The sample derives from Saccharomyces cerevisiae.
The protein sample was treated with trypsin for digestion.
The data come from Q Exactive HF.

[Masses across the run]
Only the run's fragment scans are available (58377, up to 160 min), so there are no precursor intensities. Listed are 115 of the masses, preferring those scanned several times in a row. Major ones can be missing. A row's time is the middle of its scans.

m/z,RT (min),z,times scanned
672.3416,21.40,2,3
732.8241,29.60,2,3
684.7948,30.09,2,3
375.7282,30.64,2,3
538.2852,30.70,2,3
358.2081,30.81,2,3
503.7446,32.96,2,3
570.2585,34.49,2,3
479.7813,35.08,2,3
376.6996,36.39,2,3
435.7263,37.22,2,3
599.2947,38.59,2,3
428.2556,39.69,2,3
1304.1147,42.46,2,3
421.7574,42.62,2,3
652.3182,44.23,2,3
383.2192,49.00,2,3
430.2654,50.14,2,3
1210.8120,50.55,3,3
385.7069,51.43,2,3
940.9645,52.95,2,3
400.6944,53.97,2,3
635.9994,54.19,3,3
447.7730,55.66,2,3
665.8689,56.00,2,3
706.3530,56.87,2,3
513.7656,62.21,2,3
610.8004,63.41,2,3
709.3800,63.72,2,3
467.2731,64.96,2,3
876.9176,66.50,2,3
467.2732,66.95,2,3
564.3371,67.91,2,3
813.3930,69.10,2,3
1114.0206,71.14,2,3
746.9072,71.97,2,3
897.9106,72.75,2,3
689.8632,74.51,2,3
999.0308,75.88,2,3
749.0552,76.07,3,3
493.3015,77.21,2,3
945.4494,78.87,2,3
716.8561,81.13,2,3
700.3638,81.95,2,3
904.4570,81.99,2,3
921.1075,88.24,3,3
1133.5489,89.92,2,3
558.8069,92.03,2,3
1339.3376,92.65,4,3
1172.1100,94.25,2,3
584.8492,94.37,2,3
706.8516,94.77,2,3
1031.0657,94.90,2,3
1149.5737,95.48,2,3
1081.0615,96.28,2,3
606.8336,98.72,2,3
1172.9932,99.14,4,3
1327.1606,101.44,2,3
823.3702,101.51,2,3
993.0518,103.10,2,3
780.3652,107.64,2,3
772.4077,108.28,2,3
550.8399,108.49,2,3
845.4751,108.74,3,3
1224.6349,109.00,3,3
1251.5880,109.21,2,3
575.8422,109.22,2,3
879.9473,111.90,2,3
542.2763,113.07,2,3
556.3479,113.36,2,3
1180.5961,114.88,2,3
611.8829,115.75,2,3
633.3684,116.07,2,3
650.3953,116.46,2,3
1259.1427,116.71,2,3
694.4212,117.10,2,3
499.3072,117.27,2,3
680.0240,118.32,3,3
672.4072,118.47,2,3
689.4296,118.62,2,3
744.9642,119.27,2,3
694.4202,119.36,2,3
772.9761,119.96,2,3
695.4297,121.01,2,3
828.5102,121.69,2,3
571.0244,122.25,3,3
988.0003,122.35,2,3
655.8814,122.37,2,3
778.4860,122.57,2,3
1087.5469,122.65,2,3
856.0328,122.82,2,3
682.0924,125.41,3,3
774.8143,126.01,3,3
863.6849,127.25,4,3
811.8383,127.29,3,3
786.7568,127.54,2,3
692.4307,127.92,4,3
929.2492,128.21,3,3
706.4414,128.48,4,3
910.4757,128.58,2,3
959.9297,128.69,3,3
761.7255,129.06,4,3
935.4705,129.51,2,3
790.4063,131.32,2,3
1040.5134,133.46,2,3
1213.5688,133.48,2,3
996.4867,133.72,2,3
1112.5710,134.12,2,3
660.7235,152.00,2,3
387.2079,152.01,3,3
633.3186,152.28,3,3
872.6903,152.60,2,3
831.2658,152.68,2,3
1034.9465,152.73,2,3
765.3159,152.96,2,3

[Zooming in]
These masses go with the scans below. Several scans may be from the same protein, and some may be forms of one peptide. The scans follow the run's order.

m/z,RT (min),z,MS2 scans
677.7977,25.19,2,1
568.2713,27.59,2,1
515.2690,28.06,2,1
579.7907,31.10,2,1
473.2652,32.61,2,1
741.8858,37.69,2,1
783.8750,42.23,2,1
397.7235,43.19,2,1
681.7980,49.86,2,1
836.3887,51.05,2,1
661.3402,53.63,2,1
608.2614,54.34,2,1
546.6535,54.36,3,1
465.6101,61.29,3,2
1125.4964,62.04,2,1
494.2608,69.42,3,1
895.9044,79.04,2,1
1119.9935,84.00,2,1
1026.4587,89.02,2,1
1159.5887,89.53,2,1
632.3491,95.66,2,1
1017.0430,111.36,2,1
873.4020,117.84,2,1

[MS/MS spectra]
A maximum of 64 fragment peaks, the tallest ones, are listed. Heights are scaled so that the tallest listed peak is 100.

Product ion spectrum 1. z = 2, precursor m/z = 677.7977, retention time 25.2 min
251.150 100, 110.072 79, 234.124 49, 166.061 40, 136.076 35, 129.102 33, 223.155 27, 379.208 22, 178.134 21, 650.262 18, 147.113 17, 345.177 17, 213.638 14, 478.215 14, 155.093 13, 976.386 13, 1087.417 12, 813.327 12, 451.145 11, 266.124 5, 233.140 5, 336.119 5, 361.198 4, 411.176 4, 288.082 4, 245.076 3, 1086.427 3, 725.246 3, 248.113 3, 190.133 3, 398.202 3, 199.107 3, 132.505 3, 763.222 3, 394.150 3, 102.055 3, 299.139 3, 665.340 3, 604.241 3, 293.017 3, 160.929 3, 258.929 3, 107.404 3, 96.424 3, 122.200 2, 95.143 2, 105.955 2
Peak assignments: 147.11 = y1 +K, 478.22 = y4 +DES, 650.26 = y6 +GD, 813.33 = y7 +Y, 976.39 = y8 +Y, 251.15 = b2 +LH, 379.21 = b3 +Q, 129.10 = y1-H2O, 345.18 = y3-H2O, 1086.43 = y9-H2O, 1087.42 = y9-NH3, 233.14 = b2-H2O, 361.20 = b3-H2O, 223.16 = a2, 245.08 = internal-DE, 266.12 = internal-HQ, 288.08 = internal-GDD, 336.12 = internal-YGD, 451.15 = internal-YGDD, 102.06 = imm(E), 110.07 = imm(H), 136.08 = imm(Y)
Proposed peptide: LHQYYGDDESK (confidence 0.99)
Protein: Fatty acid synthase subunit beta (FAS1, P07149)

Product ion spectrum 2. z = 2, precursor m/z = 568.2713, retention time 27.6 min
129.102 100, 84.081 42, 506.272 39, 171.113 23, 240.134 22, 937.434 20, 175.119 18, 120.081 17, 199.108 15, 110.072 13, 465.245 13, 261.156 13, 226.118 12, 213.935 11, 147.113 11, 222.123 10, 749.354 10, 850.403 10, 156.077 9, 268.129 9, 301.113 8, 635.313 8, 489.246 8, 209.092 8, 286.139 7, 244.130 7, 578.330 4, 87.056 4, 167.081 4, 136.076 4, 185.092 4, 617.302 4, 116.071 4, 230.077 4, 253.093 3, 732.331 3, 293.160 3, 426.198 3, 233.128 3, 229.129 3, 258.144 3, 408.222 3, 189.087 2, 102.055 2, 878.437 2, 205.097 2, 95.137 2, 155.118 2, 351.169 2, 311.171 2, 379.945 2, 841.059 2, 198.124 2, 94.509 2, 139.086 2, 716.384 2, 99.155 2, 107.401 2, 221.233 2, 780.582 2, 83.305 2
Peak assignments: 175.12 = y1 +R, 506.27 = y4 +PYA, 635.31 = y5 +E, 749.35 = y6 +N, 850.40 = y7 +T, 937.43 = y8 +S, 199.11 = b2 +TP, 286.14 = b3 +S, 229.13 = y2-NH3, 489.25 = y4-NH3, 617.30 = y5-H2O, 732.33 = y6-NH3, 268.13 = b3-H2O, 171.11 = a2, 258.14 = a3, 87.06 = imm(N), 102.06 = imm(E), 136.08 = imm(Y)
Proposed peptide: TPSTNEPYAR (confidence 0.99)
Protein: Fatty acid synthase subunit beta (FAS1, P07149)

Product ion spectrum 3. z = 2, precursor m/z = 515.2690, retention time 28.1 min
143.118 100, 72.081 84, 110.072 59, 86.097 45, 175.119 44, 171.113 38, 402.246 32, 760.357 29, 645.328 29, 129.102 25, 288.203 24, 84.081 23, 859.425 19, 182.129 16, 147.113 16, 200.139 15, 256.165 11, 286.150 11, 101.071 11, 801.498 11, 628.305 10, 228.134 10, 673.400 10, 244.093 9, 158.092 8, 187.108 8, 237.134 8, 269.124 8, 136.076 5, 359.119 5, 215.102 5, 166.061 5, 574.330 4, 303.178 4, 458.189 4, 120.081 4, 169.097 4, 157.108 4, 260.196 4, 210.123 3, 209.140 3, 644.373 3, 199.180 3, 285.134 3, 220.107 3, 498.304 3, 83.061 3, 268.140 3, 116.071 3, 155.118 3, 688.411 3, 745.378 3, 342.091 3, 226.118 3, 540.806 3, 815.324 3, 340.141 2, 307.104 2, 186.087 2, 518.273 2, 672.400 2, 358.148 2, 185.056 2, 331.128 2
Peak assignments: 175.12 = y1 +R, 303.18 = y2 +Q, 402.25 = y3 +V, 645.33 = y5 +QD, 760.36 = y6 +D, 859.43 = y7 +V, 171.11 = b2 +AV, 157.11 = y1-H2O, 158.09 = y1-NH3, 286.15 = y2-NH3, 143.12 = a2, 187.11 = internal-VD-CO, 200.14 = internal-VQ-CO, 215.10 = internal-VD, 228.13 = internal-VQ, 244.09 = internal-DQ, 359.12 = internal-DQD, 458.19 = internal-VDQD, 72.08 = imm(V), 101.07 = imm(Q)
Proposed peptide: AVVDQDVQR (confidence 0.99)
Protein: Fatty acid synthase subunit beta (FAS1, P07149)

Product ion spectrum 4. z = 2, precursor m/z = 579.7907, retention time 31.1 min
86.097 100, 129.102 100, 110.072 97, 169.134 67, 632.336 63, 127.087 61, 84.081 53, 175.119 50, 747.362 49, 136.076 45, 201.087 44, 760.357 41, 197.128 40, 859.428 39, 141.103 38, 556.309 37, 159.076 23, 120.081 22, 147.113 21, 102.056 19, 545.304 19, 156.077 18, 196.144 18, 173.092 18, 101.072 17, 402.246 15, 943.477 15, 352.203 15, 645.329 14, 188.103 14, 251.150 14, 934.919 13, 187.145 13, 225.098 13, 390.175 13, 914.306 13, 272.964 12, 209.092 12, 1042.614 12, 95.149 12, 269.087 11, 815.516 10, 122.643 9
Against scan 3, the neutral mass is about 129.04 Da heavier. Shared peaks include scan 3's y1, y3, y5, y6 and y7.
Peak assignments: 175.12 = y1 +R, 402.25 = y3 +VQ, 645.33 = y5 +QD, 760.36 = y6 +D, 859.43 = y7 +V, 201.09 = b2 +EA, 102.06 = a1, 173.09 = a2, 101.07 = imm(Q)
Proposed peptide: EAVVDQDVQR (confidence 0.99)
Protein: Fatty acid synthase subunit beta (FAS1, P07149)

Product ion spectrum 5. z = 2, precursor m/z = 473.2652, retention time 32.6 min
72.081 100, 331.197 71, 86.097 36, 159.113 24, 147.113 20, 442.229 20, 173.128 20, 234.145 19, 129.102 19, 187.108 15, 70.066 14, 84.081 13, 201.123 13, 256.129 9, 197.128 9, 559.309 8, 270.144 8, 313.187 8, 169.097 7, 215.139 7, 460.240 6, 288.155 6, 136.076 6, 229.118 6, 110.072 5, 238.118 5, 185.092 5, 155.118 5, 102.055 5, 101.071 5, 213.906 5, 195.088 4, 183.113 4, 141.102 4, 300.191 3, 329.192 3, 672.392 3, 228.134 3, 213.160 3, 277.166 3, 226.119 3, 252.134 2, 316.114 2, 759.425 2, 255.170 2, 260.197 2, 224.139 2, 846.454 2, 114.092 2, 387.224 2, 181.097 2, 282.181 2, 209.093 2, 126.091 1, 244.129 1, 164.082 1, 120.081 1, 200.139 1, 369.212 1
Peak assignments: 147.11 = y1 +K, 234.15 = y2 +S, 331.20 = y3 +P, 460.24 = y4 +E, 559.31 = y5 +V, 672.39 = y6 +L, 759.43 = y7 +S, 846.45 = y8 +S, 187.11 = b2 +VS, 387.22 = b4 +SL, 129.10 = y1-H2O, 313.19 = y3-H2O, 442.23 = y4-H2O, 169.10 = b2-H2O, 256.13 = b3-H2O, 369.21 = b4-H2O, 159.11 = a2, 173.13 = internal-SL-CO, 183.11 = internal-SL-H2O, 185.09 = internal-PS, 201.12 = internal-SL, 213.16 = internal-LV, 229.12 = internal-VE, 270.14 = internal-SSL-H2O, 282.18 = internal-SLV-H2O, 288.16 = internal-SSL, 300.19 = internal-SLV, 70.07 = imm(P), 72.08 = imm(V), 84.08 = imm(K-NH3), 86.10 = imm(L/I), 102.06 = imm(E)
Proposed peptide: VSSLVEPSK (confidence 0.99)
Protein: Fatty acid synthase subunit beta (FAS1, P07149)

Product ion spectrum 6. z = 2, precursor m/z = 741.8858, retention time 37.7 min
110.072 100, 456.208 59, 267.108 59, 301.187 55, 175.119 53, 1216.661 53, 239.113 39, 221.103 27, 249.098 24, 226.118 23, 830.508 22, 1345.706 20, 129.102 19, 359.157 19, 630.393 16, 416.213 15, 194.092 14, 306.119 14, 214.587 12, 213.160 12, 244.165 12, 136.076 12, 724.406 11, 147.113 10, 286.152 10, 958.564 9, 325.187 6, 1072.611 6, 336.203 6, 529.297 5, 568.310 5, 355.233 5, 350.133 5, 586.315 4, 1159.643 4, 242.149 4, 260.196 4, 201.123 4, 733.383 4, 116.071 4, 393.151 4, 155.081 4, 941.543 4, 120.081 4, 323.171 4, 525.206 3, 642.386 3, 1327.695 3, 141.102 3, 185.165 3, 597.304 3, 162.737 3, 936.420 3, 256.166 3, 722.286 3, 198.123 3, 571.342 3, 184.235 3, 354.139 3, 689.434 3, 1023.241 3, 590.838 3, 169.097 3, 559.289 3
Peak assignments: 175.12 = y1 +R, 630.39 = y5, 830.51 = y7 +SI, 958.56 = y8 +Q, 1072.61 = y9 +N, 1159.64 = y10 +S, 1216.66 = y11 +G, 1345.71 = y12 +E, 267.11 = b2 +HE, 525.21 = b5 +GSN, 286.15 = y2-NH3, 941.54 = y8-NH3, 1327.70 = y12-H2O, 249.10 = b2-H2O, 306.12 = b3-H2O, 393.15 = b4-H2O, 722.29 = b7-H2O, 936.42 = b9-H2O, 239.11 = a2, 201.12 = internal-SI, 242.15 = internal-IQ, 355.23 = internal-LIQ, 110.07 = imm(H)
Proposed peptide: HEGSNQSITLIQR (confidence 0.99)
Protein: Protein LSM12 (LSM12, P38828)

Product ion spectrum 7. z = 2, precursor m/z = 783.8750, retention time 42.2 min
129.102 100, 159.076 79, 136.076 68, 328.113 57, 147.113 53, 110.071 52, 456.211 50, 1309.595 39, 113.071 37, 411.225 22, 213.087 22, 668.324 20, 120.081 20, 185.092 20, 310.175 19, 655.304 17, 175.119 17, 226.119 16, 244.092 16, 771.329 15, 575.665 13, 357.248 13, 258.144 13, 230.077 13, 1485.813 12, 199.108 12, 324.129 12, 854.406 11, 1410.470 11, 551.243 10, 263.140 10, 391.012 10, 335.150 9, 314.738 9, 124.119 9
Peak assignments: 147.11 = y1 +K, 310.18 = y2 +Y, 411.23 = y3 +T, 668.32 = y5 +EQ, 854.41 = y6 +W, 1309.60 = y10, 655.30 = y10^2+, 159.08 = b2 +TG, 258.14 = b3 +V, 129.10 = y1-H2O, 328.11 = internal-PDD, 456.21 = internal-PDDK, 771.33 = internal-PDDKWE, 136.08 = imm(Y)
Proposed peptide: TGVPDDKWEQTYK (confidence 0.99)
Protein: Fatty acid synthase subunit beta (FAS1, P07149)

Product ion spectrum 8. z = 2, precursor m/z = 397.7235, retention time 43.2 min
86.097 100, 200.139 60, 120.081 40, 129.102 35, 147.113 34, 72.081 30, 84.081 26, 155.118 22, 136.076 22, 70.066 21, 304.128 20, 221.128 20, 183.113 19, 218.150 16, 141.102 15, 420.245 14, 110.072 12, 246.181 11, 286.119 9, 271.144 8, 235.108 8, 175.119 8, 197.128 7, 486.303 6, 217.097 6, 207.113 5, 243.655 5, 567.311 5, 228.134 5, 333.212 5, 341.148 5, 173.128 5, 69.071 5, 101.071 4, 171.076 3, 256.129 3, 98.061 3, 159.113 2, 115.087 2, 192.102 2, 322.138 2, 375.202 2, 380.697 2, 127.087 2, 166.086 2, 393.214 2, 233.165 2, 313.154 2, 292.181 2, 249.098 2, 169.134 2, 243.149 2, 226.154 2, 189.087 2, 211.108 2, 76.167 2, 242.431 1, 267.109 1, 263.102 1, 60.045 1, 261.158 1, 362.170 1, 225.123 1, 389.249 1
Peak assignments: 147.11 = y1 +K, 246.18 = y2 +V, 333.21 = y3 +S, 420.25 = y4 +S, 567.31 = y5 +F, 228.13 = b2 +NI, 375.20 = b3 +F, 129.10 = y1-H2O, 211.11 = b2-NH3, 200.14 = a2, 207.11 = internal-FS-CO, 217.10 = internal-FS-H2O, 233.17 = internal-IF-CO, 235.11 = internal-FS, 261.16 = internal-IF, 304.13 = internal-FSS-H2O, 322.14 = internal-FSS, 60.05 = imm(S), 72.08 = imm(V), 84.08 = imm(K-NH3), 86.10 = imm(L/I), 120.08 = imm(F)
Proposed peptide: NIFSSVK (confidence 0.55)
Protein: Fatty acid synthase subunit beta (FAS1, P07149), if the peptide is right

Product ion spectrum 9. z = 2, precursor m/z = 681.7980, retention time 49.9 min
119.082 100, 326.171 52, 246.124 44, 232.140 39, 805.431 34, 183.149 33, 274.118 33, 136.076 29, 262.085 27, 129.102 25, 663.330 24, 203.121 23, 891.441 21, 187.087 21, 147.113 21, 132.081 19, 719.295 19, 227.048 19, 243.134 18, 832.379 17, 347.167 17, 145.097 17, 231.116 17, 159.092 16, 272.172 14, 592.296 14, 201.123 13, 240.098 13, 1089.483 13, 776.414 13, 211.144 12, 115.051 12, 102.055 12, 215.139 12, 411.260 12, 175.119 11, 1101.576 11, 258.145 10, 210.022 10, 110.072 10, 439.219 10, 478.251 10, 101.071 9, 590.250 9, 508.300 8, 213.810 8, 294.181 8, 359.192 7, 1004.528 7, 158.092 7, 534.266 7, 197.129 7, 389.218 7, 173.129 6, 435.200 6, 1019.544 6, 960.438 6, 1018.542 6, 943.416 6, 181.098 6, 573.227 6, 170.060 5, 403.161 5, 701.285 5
Peak assignments: 175.12 = y1 +R, 232.14 = y2 +G, 347.17 = y3 +D, 590.25 = y5 +QD, 719.30 = y6 +E, 832.38 = y7 +L, 960.44 = y8 +Q, 1089.48 = y9 +E, 274.12 = b2 +SW, 403.16 = b3 +E, 158.09 = y1-NH3, 573.23 = y5-NH3, 701.29 = y6-H2O, 943.42 = y8-NH3, 246.12 = a2, 101.07 = imm(Q), 102.06 = imm(E), 159.09 = imm(W)
Proposed peptide: SWEQLEQDDGR (confidence 0.99)
Protein: Protein LSM12 (LSM12, P38828)

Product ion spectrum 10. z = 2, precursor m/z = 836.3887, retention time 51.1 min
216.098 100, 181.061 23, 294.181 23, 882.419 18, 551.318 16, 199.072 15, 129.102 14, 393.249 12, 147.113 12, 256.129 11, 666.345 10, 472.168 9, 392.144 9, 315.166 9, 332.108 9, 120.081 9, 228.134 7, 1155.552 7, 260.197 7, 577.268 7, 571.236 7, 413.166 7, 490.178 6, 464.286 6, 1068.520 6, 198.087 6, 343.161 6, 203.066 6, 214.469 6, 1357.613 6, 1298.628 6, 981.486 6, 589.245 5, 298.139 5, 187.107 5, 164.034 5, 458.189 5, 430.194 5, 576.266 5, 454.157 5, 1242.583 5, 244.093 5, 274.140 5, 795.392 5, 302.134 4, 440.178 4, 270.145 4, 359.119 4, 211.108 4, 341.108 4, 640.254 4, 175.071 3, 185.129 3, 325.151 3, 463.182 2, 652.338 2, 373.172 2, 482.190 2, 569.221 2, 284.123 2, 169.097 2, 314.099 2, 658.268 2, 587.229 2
Peak assignments: 147.11 = y1 +K, 294.18 = y2 +F, 393.25 = y3 +V, 464.29 = y4 +A, 551.32 = y5 +S, 666.35 = y6 +D, 795.39 = y7 +E, 882.42 = y8 +S, 981.49 = y9 +V, 1068.52 = y10 +S, 1155.55 = y11 +S, 1242.58 = y12 +S, 1357.61 = y13 +D, 216.10 = b2 +SQ, 315.17 = b3 +V, 430.19 = b4 +D, 129.10 = y1-H2O, 198.09 = b2-H2O, 199.07 = b2-NH3, 298.14 = b3-NH3, 413.17 = b4-NH3, 587.23 = b6-NH3, 169.10 = internal-SV-H2O, 175.07 = internal-SS, 187.11 = internal-SV, 203.07 = internal-DS, 228.13 = internal-QV, 256.13 = internal-SSV-H2O, 274.14 = internal-SSV, 284.12 = internal-VDS-H2O, 302.13 = internal-VDS, 314.10 = internal-SED-H2O, 332.11 = internal-SED, 343.16 = internal-QVD, 373.17 = internal-DSAV, 120.08 = imm(F)
Proposed peptide: SQVDSSSVSEDSAVFK (confidence 0.99)
Protein: Fatty acid synthase subunit beta (FAS1, P07149)

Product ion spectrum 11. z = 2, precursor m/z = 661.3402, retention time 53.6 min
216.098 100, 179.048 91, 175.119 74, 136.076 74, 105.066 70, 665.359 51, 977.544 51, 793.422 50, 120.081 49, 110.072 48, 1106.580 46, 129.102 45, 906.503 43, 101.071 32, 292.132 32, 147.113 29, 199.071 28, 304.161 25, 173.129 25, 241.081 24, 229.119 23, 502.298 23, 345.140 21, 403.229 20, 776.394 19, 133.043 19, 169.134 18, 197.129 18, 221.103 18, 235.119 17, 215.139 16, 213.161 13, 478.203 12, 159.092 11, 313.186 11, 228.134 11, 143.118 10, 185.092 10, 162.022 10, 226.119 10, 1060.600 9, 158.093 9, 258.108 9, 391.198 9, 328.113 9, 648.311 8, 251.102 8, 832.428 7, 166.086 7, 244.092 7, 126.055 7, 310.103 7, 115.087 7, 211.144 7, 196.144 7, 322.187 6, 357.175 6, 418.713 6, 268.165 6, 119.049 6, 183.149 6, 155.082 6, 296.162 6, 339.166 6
Peak assignments: 175.12 = y1 +R, 304.16 = y2 +E, 403.23 = y3 +V, 502.30 = y4 +V, 665.36 = y5 +Y, 793.42 = y6 +Q, 906.50 = y7 +L, 977.54 = y8 +A, 1106.58 = y9 +E, 216.10 = b2 +SQ, 345.14 = b3 +E, 158.09 = y1-NH3, 776.39 = y6-NH3, 199.07 = b2-NH3, 328.11 = b3-NH3, 229.12 = internal-VE, 258.11 = internal-QE, 313.19 = internal-ALQ, 391.20 = internal-QYV, 101.07 = imm(Q), 136.08 = imm(Y)
Proposed peptide: SQEALQYVVER (confidence 0.99)
Protein: Fatty acid synthase subunit beta (FAS1, P07149)

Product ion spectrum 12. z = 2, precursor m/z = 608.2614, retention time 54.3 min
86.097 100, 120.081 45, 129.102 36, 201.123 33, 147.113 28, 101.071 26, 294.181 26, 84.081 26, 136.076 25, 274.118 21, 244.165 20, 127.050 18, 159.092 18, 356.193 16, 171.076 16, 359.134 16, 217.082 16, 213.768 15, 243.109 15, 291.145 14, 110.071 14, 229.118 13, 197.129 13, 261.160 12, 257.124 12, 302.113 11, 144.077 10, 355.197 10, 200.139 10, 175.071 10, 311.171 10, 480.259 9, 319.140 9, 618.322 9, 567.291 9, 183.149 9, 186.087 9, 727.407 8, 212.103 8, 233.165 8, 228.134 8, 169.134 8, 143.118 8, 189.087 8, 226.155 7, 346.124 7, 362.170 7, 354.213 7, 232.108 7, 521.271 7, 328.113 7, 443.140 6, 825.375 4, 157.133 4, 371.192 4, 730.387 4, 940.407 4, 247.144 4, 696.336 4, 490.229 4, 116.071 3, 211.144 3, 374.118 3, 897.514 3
Peak assignments: 147.11 = y1 +K, 294.18 = y2 +F, 480.26 = y3 +W, 567.29 = y4 +S, 696.34 = y5 +E, 825.38 = y6 +E, 940.41 = y7 +D, 175.07 = b2 +SS, 129.10 = y1-H2O, 84.08 = imm(K-NH3), 120.08 = imm(F), 159.09 = imm(W)
Proposed peptide: SSTDEESWFK (confidence 0.99)
Protein: Fatty acid synthase subunit beta (FAS1, P07149)

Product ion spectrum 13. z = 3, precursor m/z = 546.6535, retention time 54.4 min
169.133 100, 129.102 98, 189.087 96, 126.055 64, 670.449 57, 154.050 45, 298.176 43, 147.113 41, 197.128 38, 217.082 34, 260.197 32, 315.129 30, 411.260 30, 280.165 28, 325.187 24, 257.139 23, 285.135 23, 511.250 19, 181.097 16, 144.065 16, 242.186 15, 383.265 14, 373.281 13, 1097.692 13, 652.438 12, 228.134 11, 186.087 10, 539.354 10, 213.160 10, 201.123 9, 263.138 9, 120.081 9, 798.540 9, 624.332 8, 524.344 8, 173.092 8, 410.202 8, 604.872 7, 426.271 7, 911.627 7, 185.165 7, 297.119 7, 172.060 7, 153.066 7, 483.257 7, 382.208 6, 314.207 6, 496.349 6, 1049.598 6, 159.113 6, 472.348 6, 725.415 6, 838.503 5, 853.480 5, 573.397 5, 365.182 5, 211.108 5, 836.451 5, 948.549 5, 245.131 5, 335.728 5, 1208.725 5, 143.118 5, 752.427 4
Peak assignments: 147.11 = y1 +K, 260.20 = y2 +L, 373.28 = y3 +I, 472.35 = y4 +V, 573.40 = y5 +T, 670.45 = y6 +P, 335.73 = y6^2+, 798.54 = y7 +K, 911.63 = y8 +L, 1097.69 = y10 +GE, 217.08 = b2 +SE, 129.10 = y1-H2O, 242.19 = y2-H2O, 652.44 = y6-H2O, 1208.73 = y11-NH3, 604.87 = y11-NH3^2+, 624.33 = b12-H2O^2+, 189.09 = a2, 280.17 = internal-PTV-H2O, 297.12 = internal-QGE-H2O, 298.18 = internal-PTV, 314.21 = internal-TVI, 315.13 = internal-QGE, 325.19 = internal-PVQ, 382.21 = internal-PVQG, 411.26 = internal-PTVI, 426.27 = internal-KPTV, 511.25 = internal-PVQGE, 524.34 = internal-PTVIL
Proposed peptide: SEPVQGELKPTVILK (confidence 0.99)
Protein: Fatty acid synthase subunit beta (FAS1, P07149)

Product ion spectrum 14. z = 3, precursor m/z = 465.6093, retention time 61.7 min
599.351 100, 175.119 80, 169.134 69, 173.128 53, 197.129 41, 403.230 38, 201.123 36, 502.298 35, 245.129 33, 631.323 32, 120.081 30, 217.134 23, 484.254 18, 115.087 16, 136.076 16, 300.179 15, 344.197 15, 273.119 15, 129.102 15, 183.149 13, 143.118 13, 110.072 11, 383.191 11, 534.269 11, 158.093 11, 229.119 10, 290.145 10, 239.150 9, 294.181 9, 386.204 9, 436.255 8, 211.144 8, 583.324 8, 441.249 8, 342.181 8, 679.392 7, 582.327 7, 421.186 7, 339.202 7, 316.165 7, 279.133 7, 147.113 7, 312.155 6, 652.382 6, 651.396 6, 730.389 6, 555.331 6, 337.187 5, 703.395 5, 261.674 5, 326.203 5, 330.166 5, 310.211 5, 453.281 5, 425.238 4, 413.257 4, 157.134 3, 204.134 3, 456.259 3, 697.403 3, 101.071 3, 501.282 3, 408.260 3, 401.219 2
Peak assignments: 175.12 = y1 +R, 290.15 = y2 +D, 403.23 = y3 +L, 502.30 = y4 +V, 599.35 = y5 +P, 300.18 = y5^2+, 453.28 = b4, 697.40 = b6 +PF, 158.09 = y1-NH3, 273.12 = y2-NH3, 386.20 = y3-NH3, 582.33 = y5-NH3, 239.15 = b2-H2O, 120.08 = b2-H2O^2+, 337.19 = b3-NH3, 436.26 = b4-NH3, 679.39 = b6-H2O, 101.07 = a1, 294.18 = internal-PVP, 310.21 = internal-PVL, 344.20 = internal-VPF, 425.24 = internal-PVLD, 441.25 = internal-PVPF
Proposed peptide: QKPVPFVPVLDR (confidence 0.99)
Protein: Fatty acid synthase subunit beta (FAS1, P07149)

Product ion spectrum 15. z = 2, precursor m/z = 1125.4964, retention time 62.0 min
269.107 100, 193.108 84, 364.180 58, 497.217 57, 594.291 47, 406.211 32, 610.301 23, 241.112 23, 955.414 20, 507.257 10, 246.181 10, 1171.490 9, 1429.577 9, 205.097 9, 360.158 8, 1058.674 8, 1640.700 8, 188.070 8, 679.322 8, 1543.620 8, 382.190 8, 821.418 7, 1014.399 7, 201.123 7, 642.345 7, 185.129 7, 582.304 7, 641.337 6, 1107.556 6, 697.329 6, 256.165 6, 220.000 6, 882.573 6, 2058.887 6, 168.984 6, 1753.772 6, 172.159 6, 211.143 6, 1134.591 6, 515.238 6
Peak assignments: no assignments
Proposed peptide: unassigned

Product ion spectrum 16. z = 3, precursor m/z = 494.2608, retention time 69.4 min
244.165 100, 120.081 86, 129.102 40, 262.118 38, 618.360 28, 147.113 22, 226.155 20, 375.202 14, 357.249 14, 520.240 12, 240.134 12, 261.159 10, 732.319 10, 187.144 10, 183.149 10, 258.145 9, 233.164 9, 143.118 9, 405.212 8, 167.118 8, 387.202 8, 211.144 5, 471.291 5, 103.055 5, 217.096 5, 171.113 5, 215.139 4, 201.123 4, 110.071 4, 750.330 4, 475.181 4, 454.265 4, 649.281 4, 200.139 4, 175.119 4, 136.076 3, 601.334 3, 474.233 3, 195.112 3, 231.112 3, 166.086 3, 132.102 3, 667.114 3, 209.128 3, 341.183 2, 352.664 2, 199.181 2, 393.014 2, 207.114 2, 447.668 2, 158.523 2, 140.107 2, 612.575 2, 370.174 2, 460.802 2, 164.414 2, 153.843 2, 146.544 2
Peak assignments: 147.11 = y1 +K, 244.17 = y2 +P, 357.25 = y3 +L, 471.29 = y4 +N, 618.36 = y5 +F, 258.15 = b2 +KE, 405.21 = b3 +F, 520.24 = b4 +D, 649.28 = b5 +E, 750.33 = b6 +T, 129.10 = y1-H2O, 226.16 = y2-H2O, 454.27 = y4-NH3, 601.33 = y5-NH3, 240.13 = b2-H2O, 387.20 = b3-H2O, 732.32 = b6-H2O, 183.15 = internal-LP-CO, 187.14 = internal-TI-CO, 211.14 = internal-LP, 215.14 = internal-TI, 233.16 = internal-IF-CO, 261.16 = internal-IF, 262.12 = internal-FN, 375.20 = internal-IFN, 120.08 = imm(F)
Proposed peptide: KEFDETIFNLPK (confidence 0.99)
Protein: Fatty acid synthase subunit beta (FAS1, P07149)

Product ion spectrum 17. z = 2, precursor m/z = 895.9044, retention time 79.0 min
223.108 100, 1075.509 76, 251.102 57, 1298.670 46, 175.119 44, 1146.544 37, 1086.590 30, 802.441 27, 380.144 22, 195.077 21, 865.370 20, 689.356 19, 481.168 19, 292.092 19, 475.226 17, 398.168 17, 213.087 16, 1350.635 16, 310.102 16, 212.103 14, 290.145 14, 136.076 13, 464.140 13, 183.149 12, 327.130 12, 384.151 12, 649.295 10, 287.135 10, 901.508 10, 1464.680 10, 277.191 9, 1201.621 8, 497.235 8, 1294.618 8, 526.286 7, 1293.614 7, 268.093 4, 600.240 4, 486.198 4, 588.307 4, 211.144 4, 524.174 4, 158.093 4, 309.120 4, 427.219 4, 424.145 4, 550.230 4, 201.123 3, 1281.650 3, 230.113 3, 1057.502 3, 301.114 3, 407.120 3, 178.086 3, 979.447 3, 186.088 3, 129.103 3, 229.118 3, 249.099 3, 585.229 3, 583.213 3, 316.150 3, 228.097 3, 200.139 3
Peak assignments: 175.12 = y1 +R, 290.15 = y2 +D, 550.23 = y4 +ME, 649.30 = y5 +V, 865.37 = y7 +SE, 1075.51 = y9 +PI, 1146.54 = y10 +A, 1293.61 = y11 +F, 1350.64 = y12 +G, 1464.68 = y13 +N, 212.10 = b2 +NP, 327.13 = b3 +D, 158.09 = y1-NH3, 1057.50 = y9-H2O, 195.08 = b2-NH3, 309.12 = b3-H2O, 310.10 = b3-NH3, 424.15 = b4-NH3, 481.17 = b5-NH3, 316.15 = internal-SEV, 384.15 = internal-PDNG, 427.22 = internal-PISE, 526.29 = internal-PISEV, 1294.62 = y11 isotope
Proposed peptide: NPDNGFAPISEVMEDR (confidence 0.99)
Protein: Fatty acid synthase subunit beta (FAS1, P07149)

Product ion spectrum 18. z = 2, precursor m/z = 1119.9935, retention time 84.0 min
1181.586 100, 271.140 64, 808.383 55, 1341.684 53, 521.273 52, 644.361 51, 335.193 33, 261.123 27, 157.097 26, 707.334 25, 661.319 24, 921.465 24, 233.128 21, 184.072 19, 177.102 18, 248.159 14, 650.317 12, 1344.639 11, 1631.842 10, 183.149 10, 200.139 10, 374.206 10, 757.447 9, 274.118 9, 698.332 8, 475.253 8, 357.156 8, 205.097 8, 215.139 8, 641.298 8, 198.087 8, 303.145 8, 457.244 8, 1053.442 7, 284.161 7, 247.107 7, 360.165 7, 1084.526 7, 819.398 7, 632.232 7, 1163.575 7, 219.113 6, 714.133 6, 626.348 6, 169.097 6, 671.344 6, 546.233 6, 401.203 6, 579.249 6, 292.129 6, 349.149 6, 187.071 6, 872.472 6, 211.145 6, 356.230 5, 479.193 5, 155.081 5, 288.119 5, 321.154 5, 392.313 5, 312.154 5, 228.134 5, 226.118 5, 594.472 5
Peak assignments: 248.16 = y2 +TK, 335.19 = y3 +S, 521.27 = y4 +W, 650.32 = y5 +E, 707.33 = y6 +G, 808.38 = y7 +T, 921.47 = y8 +L, 1084.53 = y9 +Y, 1181.59 = y10 +P, 1344.64 = y11 +Y, 349.15 = b4, 1163.58 = y10-H2O, 184.07 = b3-H2O, 546.23 = b7-H2O, 321.15 = a4, 274.12 = internal-SGF-H2O, 288.12 = internal-TGE, 292.13 = internal-SGF, 374.21 = internal-PYL, 401.20 = internal-LTGE, 475.25 = internal-PYLT, 661.32 = internal-PYLTGE
Proposed peptide: GSGFGSADDTYPYLTGEWSTK (confidence 0.99)
Protein: Fatty acid synthase subunit beta (FAS1, P07149)

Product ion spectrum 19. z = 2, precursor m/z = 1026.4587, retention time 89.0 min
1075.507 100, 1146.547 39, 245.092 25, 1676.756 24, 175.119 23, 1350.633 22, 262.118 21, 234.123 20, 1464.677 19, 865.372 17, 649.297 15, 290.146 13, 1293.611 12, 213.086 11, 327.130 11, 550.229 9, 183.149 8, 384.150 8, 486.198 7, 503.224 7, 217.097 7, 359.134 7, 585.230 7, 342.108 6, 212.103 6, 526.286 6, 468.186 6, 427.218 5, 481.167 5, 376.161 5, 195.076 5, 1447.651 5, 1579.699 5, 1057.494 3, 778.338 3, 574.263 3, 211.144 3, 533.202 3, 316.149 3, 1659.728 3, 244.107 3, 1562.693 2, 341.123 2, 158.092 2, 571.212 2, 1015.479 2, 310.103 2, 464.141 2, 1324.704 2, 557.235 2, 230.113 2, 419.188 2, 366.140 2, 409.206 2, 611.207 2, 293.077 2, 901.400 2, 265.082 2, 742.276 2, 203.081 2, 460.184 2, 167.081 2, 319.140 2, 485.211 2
Against scan 17, the neutral mass is about 261.11 Da heavier. The peaks in common include scan 17's y4, y5, y7, y9, y10, y11, y12 and y13.
Peak assignments: 175.12 = y1 +R, 290.15 = y2 +D, 419.19 = y3 +E, 550.23 = y4 +M, 649.30 = y5 +V, 778.34 = y6 +E, 865.37 = y7 +S, 1075.51 = y9 +PI, 1146.55 = y10 +A, 1293.61 = y11 +F, 1350.63 = y12 +G, 1464.68 = y13 +N, 1579.70 = y14 +D, 1676.76 = y15 +P, 262.12 = b2 +NF, 376.16 = b3 +N, 158.09 = y1-NH3, 533.20 = y4-NH3, 1057.49 = y9-H2O, 1447.65 = y13-NH3, 1659.73 = y15-NH3, 244.11 = b2-H2O, 245.09 = b2-NH3, 359.13 = b3-NH3, 571.21 = b5-NH3, 742.28 = b7-NH3, 234.12 = a2, 183.15 = internal-PI-CO, 211.14 = internal-PI, 212.10 = internal-NP, 213.09 = internal-PD, 316.15 = internal-SEV, 319.14 = internal-NGF, 327.13 = internal-NPD, 384.15 = internal-PDNG, 427.22 = internal-PISE, 526.29 = internal-PISEV
Proposed peptide: NFNPDNGFAPISEVMEDR (confidence 0.99)
Protein: Fatty acid synthase subunit beta (FAS1, P07149)

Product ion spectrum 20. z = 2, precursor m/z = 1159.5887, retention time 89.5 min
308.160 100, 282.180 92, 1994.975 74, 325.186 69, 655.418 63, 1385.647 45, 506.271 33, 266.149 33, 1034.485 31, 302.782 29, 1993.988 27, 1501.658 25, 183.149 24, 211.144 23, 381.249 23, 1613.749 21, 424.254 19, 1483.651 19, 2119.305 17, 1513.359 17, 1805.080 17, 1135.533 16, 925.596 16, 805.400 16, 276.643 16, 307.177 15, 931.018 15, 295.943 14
Peak assignments: 506.27 = y4, 1034.49 = y9, 1135.53 = y10 +T, 1385.65 = y12 +SY, 1613.75 = y14 +LD, 1993.99 = y18, 325.19 = b3 +NPI, 1483.65 = y13-NH3, 307.18 = b3-H2O, 308.16 = b3-NH3, 183.15 = internal-PI-CO, 211.14 = internal-PI, 282.18 = internal-PIA, 381.25 = internal-PIAV
Proposed peptide: NPIPIAVLDSYTPSTNEPYAR (confidence 0.90)
Protein: Fatty acid synthase subunit beta (FAS1, P07149)

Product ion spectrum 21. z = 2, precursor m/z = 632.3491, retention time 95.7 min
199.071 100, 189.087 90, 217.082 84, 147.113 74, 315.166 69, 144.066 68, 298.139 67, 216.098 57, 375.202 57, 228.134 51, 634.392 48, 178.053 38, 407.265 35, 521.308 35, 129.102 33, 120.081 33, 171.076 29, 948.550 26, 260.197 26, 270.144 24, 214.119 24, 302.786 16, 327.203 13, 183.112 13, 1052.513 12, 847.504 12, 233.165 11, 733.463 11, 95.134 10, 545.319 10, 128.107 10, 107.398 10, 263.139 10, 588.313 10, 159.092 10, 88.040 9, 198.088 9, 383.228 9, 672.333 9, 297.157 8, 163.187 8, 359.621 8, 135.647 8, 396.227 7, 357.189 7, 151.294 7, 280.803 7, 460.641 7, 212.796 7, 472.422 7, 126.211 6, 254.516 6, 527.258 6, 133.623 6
Peak assignments: 147.11 = y1 +K, 260.20 = y2 +I, 407.27 = y3 +F, 521.31 = y4 +N, 634.39 = y5 +L, 733.46 = y6 +V, 847.50 = y7 +N, 948.55 = y8 +T, 217.08 = b2 +DT, 129.10 = y1-H2O, 199.07 = b2-H2O, 298.14 = b3-H2O, 88.04 = a1, 189.09 = a2, 198.09 = internal-TN-H2O, 214.12 = internal-NV, 216.10 = internal-TN, 228.13 = internal-LN, 297.16 = internal-VTN-H2O, 315.17 = internal-VTN, 327.20 = internal-NVL, 375.20 = internal-LNF, 120.08 = imm(F)
Proposed peptide: DTVTNVLNFIK (confidence 0.99)
Protein: Fatty acid synthase subunit beta (FAS1, P07149)

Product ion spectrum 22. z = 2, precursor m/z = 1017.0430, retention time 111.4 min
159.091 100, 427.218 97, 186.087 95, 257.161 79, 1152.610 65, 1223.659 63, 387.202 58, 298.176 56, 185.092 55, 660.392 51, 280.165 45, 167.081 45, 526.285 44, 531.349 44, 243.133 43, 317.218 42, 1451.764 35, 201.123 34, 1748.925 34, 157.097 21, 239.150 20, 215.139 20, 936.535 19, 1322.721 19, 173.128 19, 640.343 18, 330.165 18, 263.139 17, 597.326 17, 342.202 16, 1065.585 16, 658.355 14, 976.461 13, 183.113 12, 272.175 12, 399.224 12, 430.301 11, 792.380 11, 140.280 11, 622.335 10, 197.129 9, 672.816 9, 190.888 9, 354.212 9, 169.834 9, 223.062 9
Peak assignments: 317.22 = y3 +GLK, 430.30 = y4 +L, 531.35 = y5 +T, 660.39 = y6 +E, 936.54 = y8 +YI, 1065.59 = y9 +E, 1152.61 = y10 +S, 1223.66 = y11 +A, 1322.72 = y12 +V, 1451.76 = y13 +E, 1748.93 = y16 +PSL, 186.09 = b3 +GAG, 280.17 = internal-PSL-H2O, 298.18 = internal-PSL, 330.17 = internal-SLE, 342.20 = internal-LEV, 427.22 = internal-PSLE, 526.29 = internal-PSLEV, 597.33 = internal-PSLEVA
Proposed peptide: GAGVPSLEVASEYIETLGLK (confidence 0.99)
Protein: Fatty acid synthase subunit beta (FAS1, P07149)

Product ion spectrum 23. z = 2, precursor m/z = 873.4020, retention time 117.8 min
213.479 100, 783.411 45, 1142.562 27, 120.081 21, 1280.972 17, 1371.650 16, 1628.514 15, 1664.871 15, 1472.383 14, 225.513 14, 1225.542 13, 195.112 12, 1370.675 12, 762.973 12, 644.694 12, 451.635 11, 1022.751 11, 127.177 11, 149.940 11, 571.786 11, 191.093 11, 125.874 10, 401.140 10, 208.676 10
Peak assignments: 783.41 = y7, 1142.56 = y10 +PFD, 571.79 = y10^2+, 1370.68 = y12 +PM, 120.08 = imm(F)
Proposed peptide: DYPPMPFDGFLFGSR (confidence 0.60)
Protein: Fatty acid synthase subunit beta (FAS1, P07149), if the peptide is right

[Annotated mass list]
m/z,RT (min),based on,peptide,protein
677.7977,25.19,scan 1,LHQYYGDDESK,FAS1
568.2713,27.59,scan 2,TPSTNEPYAR,FAS1
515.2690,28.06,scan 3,AVVDQDVQR,FAS1
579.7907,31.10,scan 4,EAVVDQDVQR,FAS1
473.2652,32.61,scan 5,VSSLVEPSK,FAS1
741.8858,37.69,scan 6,HEGSNQSITLIQR,LSM12
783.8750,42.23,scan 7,TGVPDDKWEQTYK,FAS1
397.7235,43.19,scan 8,NIFSSVK (uncertain),"FAS1, if the peptide is right"
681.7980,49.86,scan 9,SWEQLEQDDGR,LSM12
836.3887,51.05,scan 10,SQVDSSSVSEDSAVFK,FAS1
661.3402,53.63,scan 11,SQEALQYVVER,FAS1
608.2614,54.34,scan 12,SSTDEESWFK,FAS1
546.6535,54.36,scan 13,SEPVQGELKPTVILK,FAS1
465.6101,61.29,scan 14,QKPVPFVPVLDR,FAS1
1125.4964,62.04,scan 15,unknown,-
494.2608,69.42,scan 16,KEFDETIFNLPK,FAS1
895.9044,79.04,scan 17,NPDNGFAPISEVMEDR,FAS1
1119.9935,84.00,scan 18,GSGFGSADDTYPYLTGEWSTK,FAS1
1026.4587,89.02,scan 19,NFNPDNGFAPISEVMEDR,FAS1
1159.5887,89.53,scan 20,NPIPIAVLDSYTPSTNEPYAR,FAS1
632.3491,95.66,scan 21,DTVTNVLNFIK,FAS1
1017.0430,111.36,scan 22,GAGVPSLEVASEYIETLGLK,FAS1
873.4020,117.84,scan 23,DYPPMPFDGFLFGSR (uncertain),"FAS1, if the peptide is right"

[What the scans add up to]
- Scans 1, 2, 3, 4, 5, 7, 10, 11, 12, 13, 14, 16, 17, 18, 19, 20, 21 and 22: 18 peptides of Fatty acid synthase subunit beta (FAS1, P07149). These scans cover residues 68-76, 682-701, 768-788, 825-837, 866-877, 1012-1023, 1041-1050, 1086-1096, 1113-1128, 1131-1140, 1198-1212, 1241-1258, 1535-1555, 1867-1877 and 1908-1918 of its 2051 residues. Scans 8 and 23 may belong here too.
- Scans 6 and 9: 2 peptides of Protein LSM12 (LSM12, P38828). These scans cover residues 157-169 and 174-184 of its 187 residues.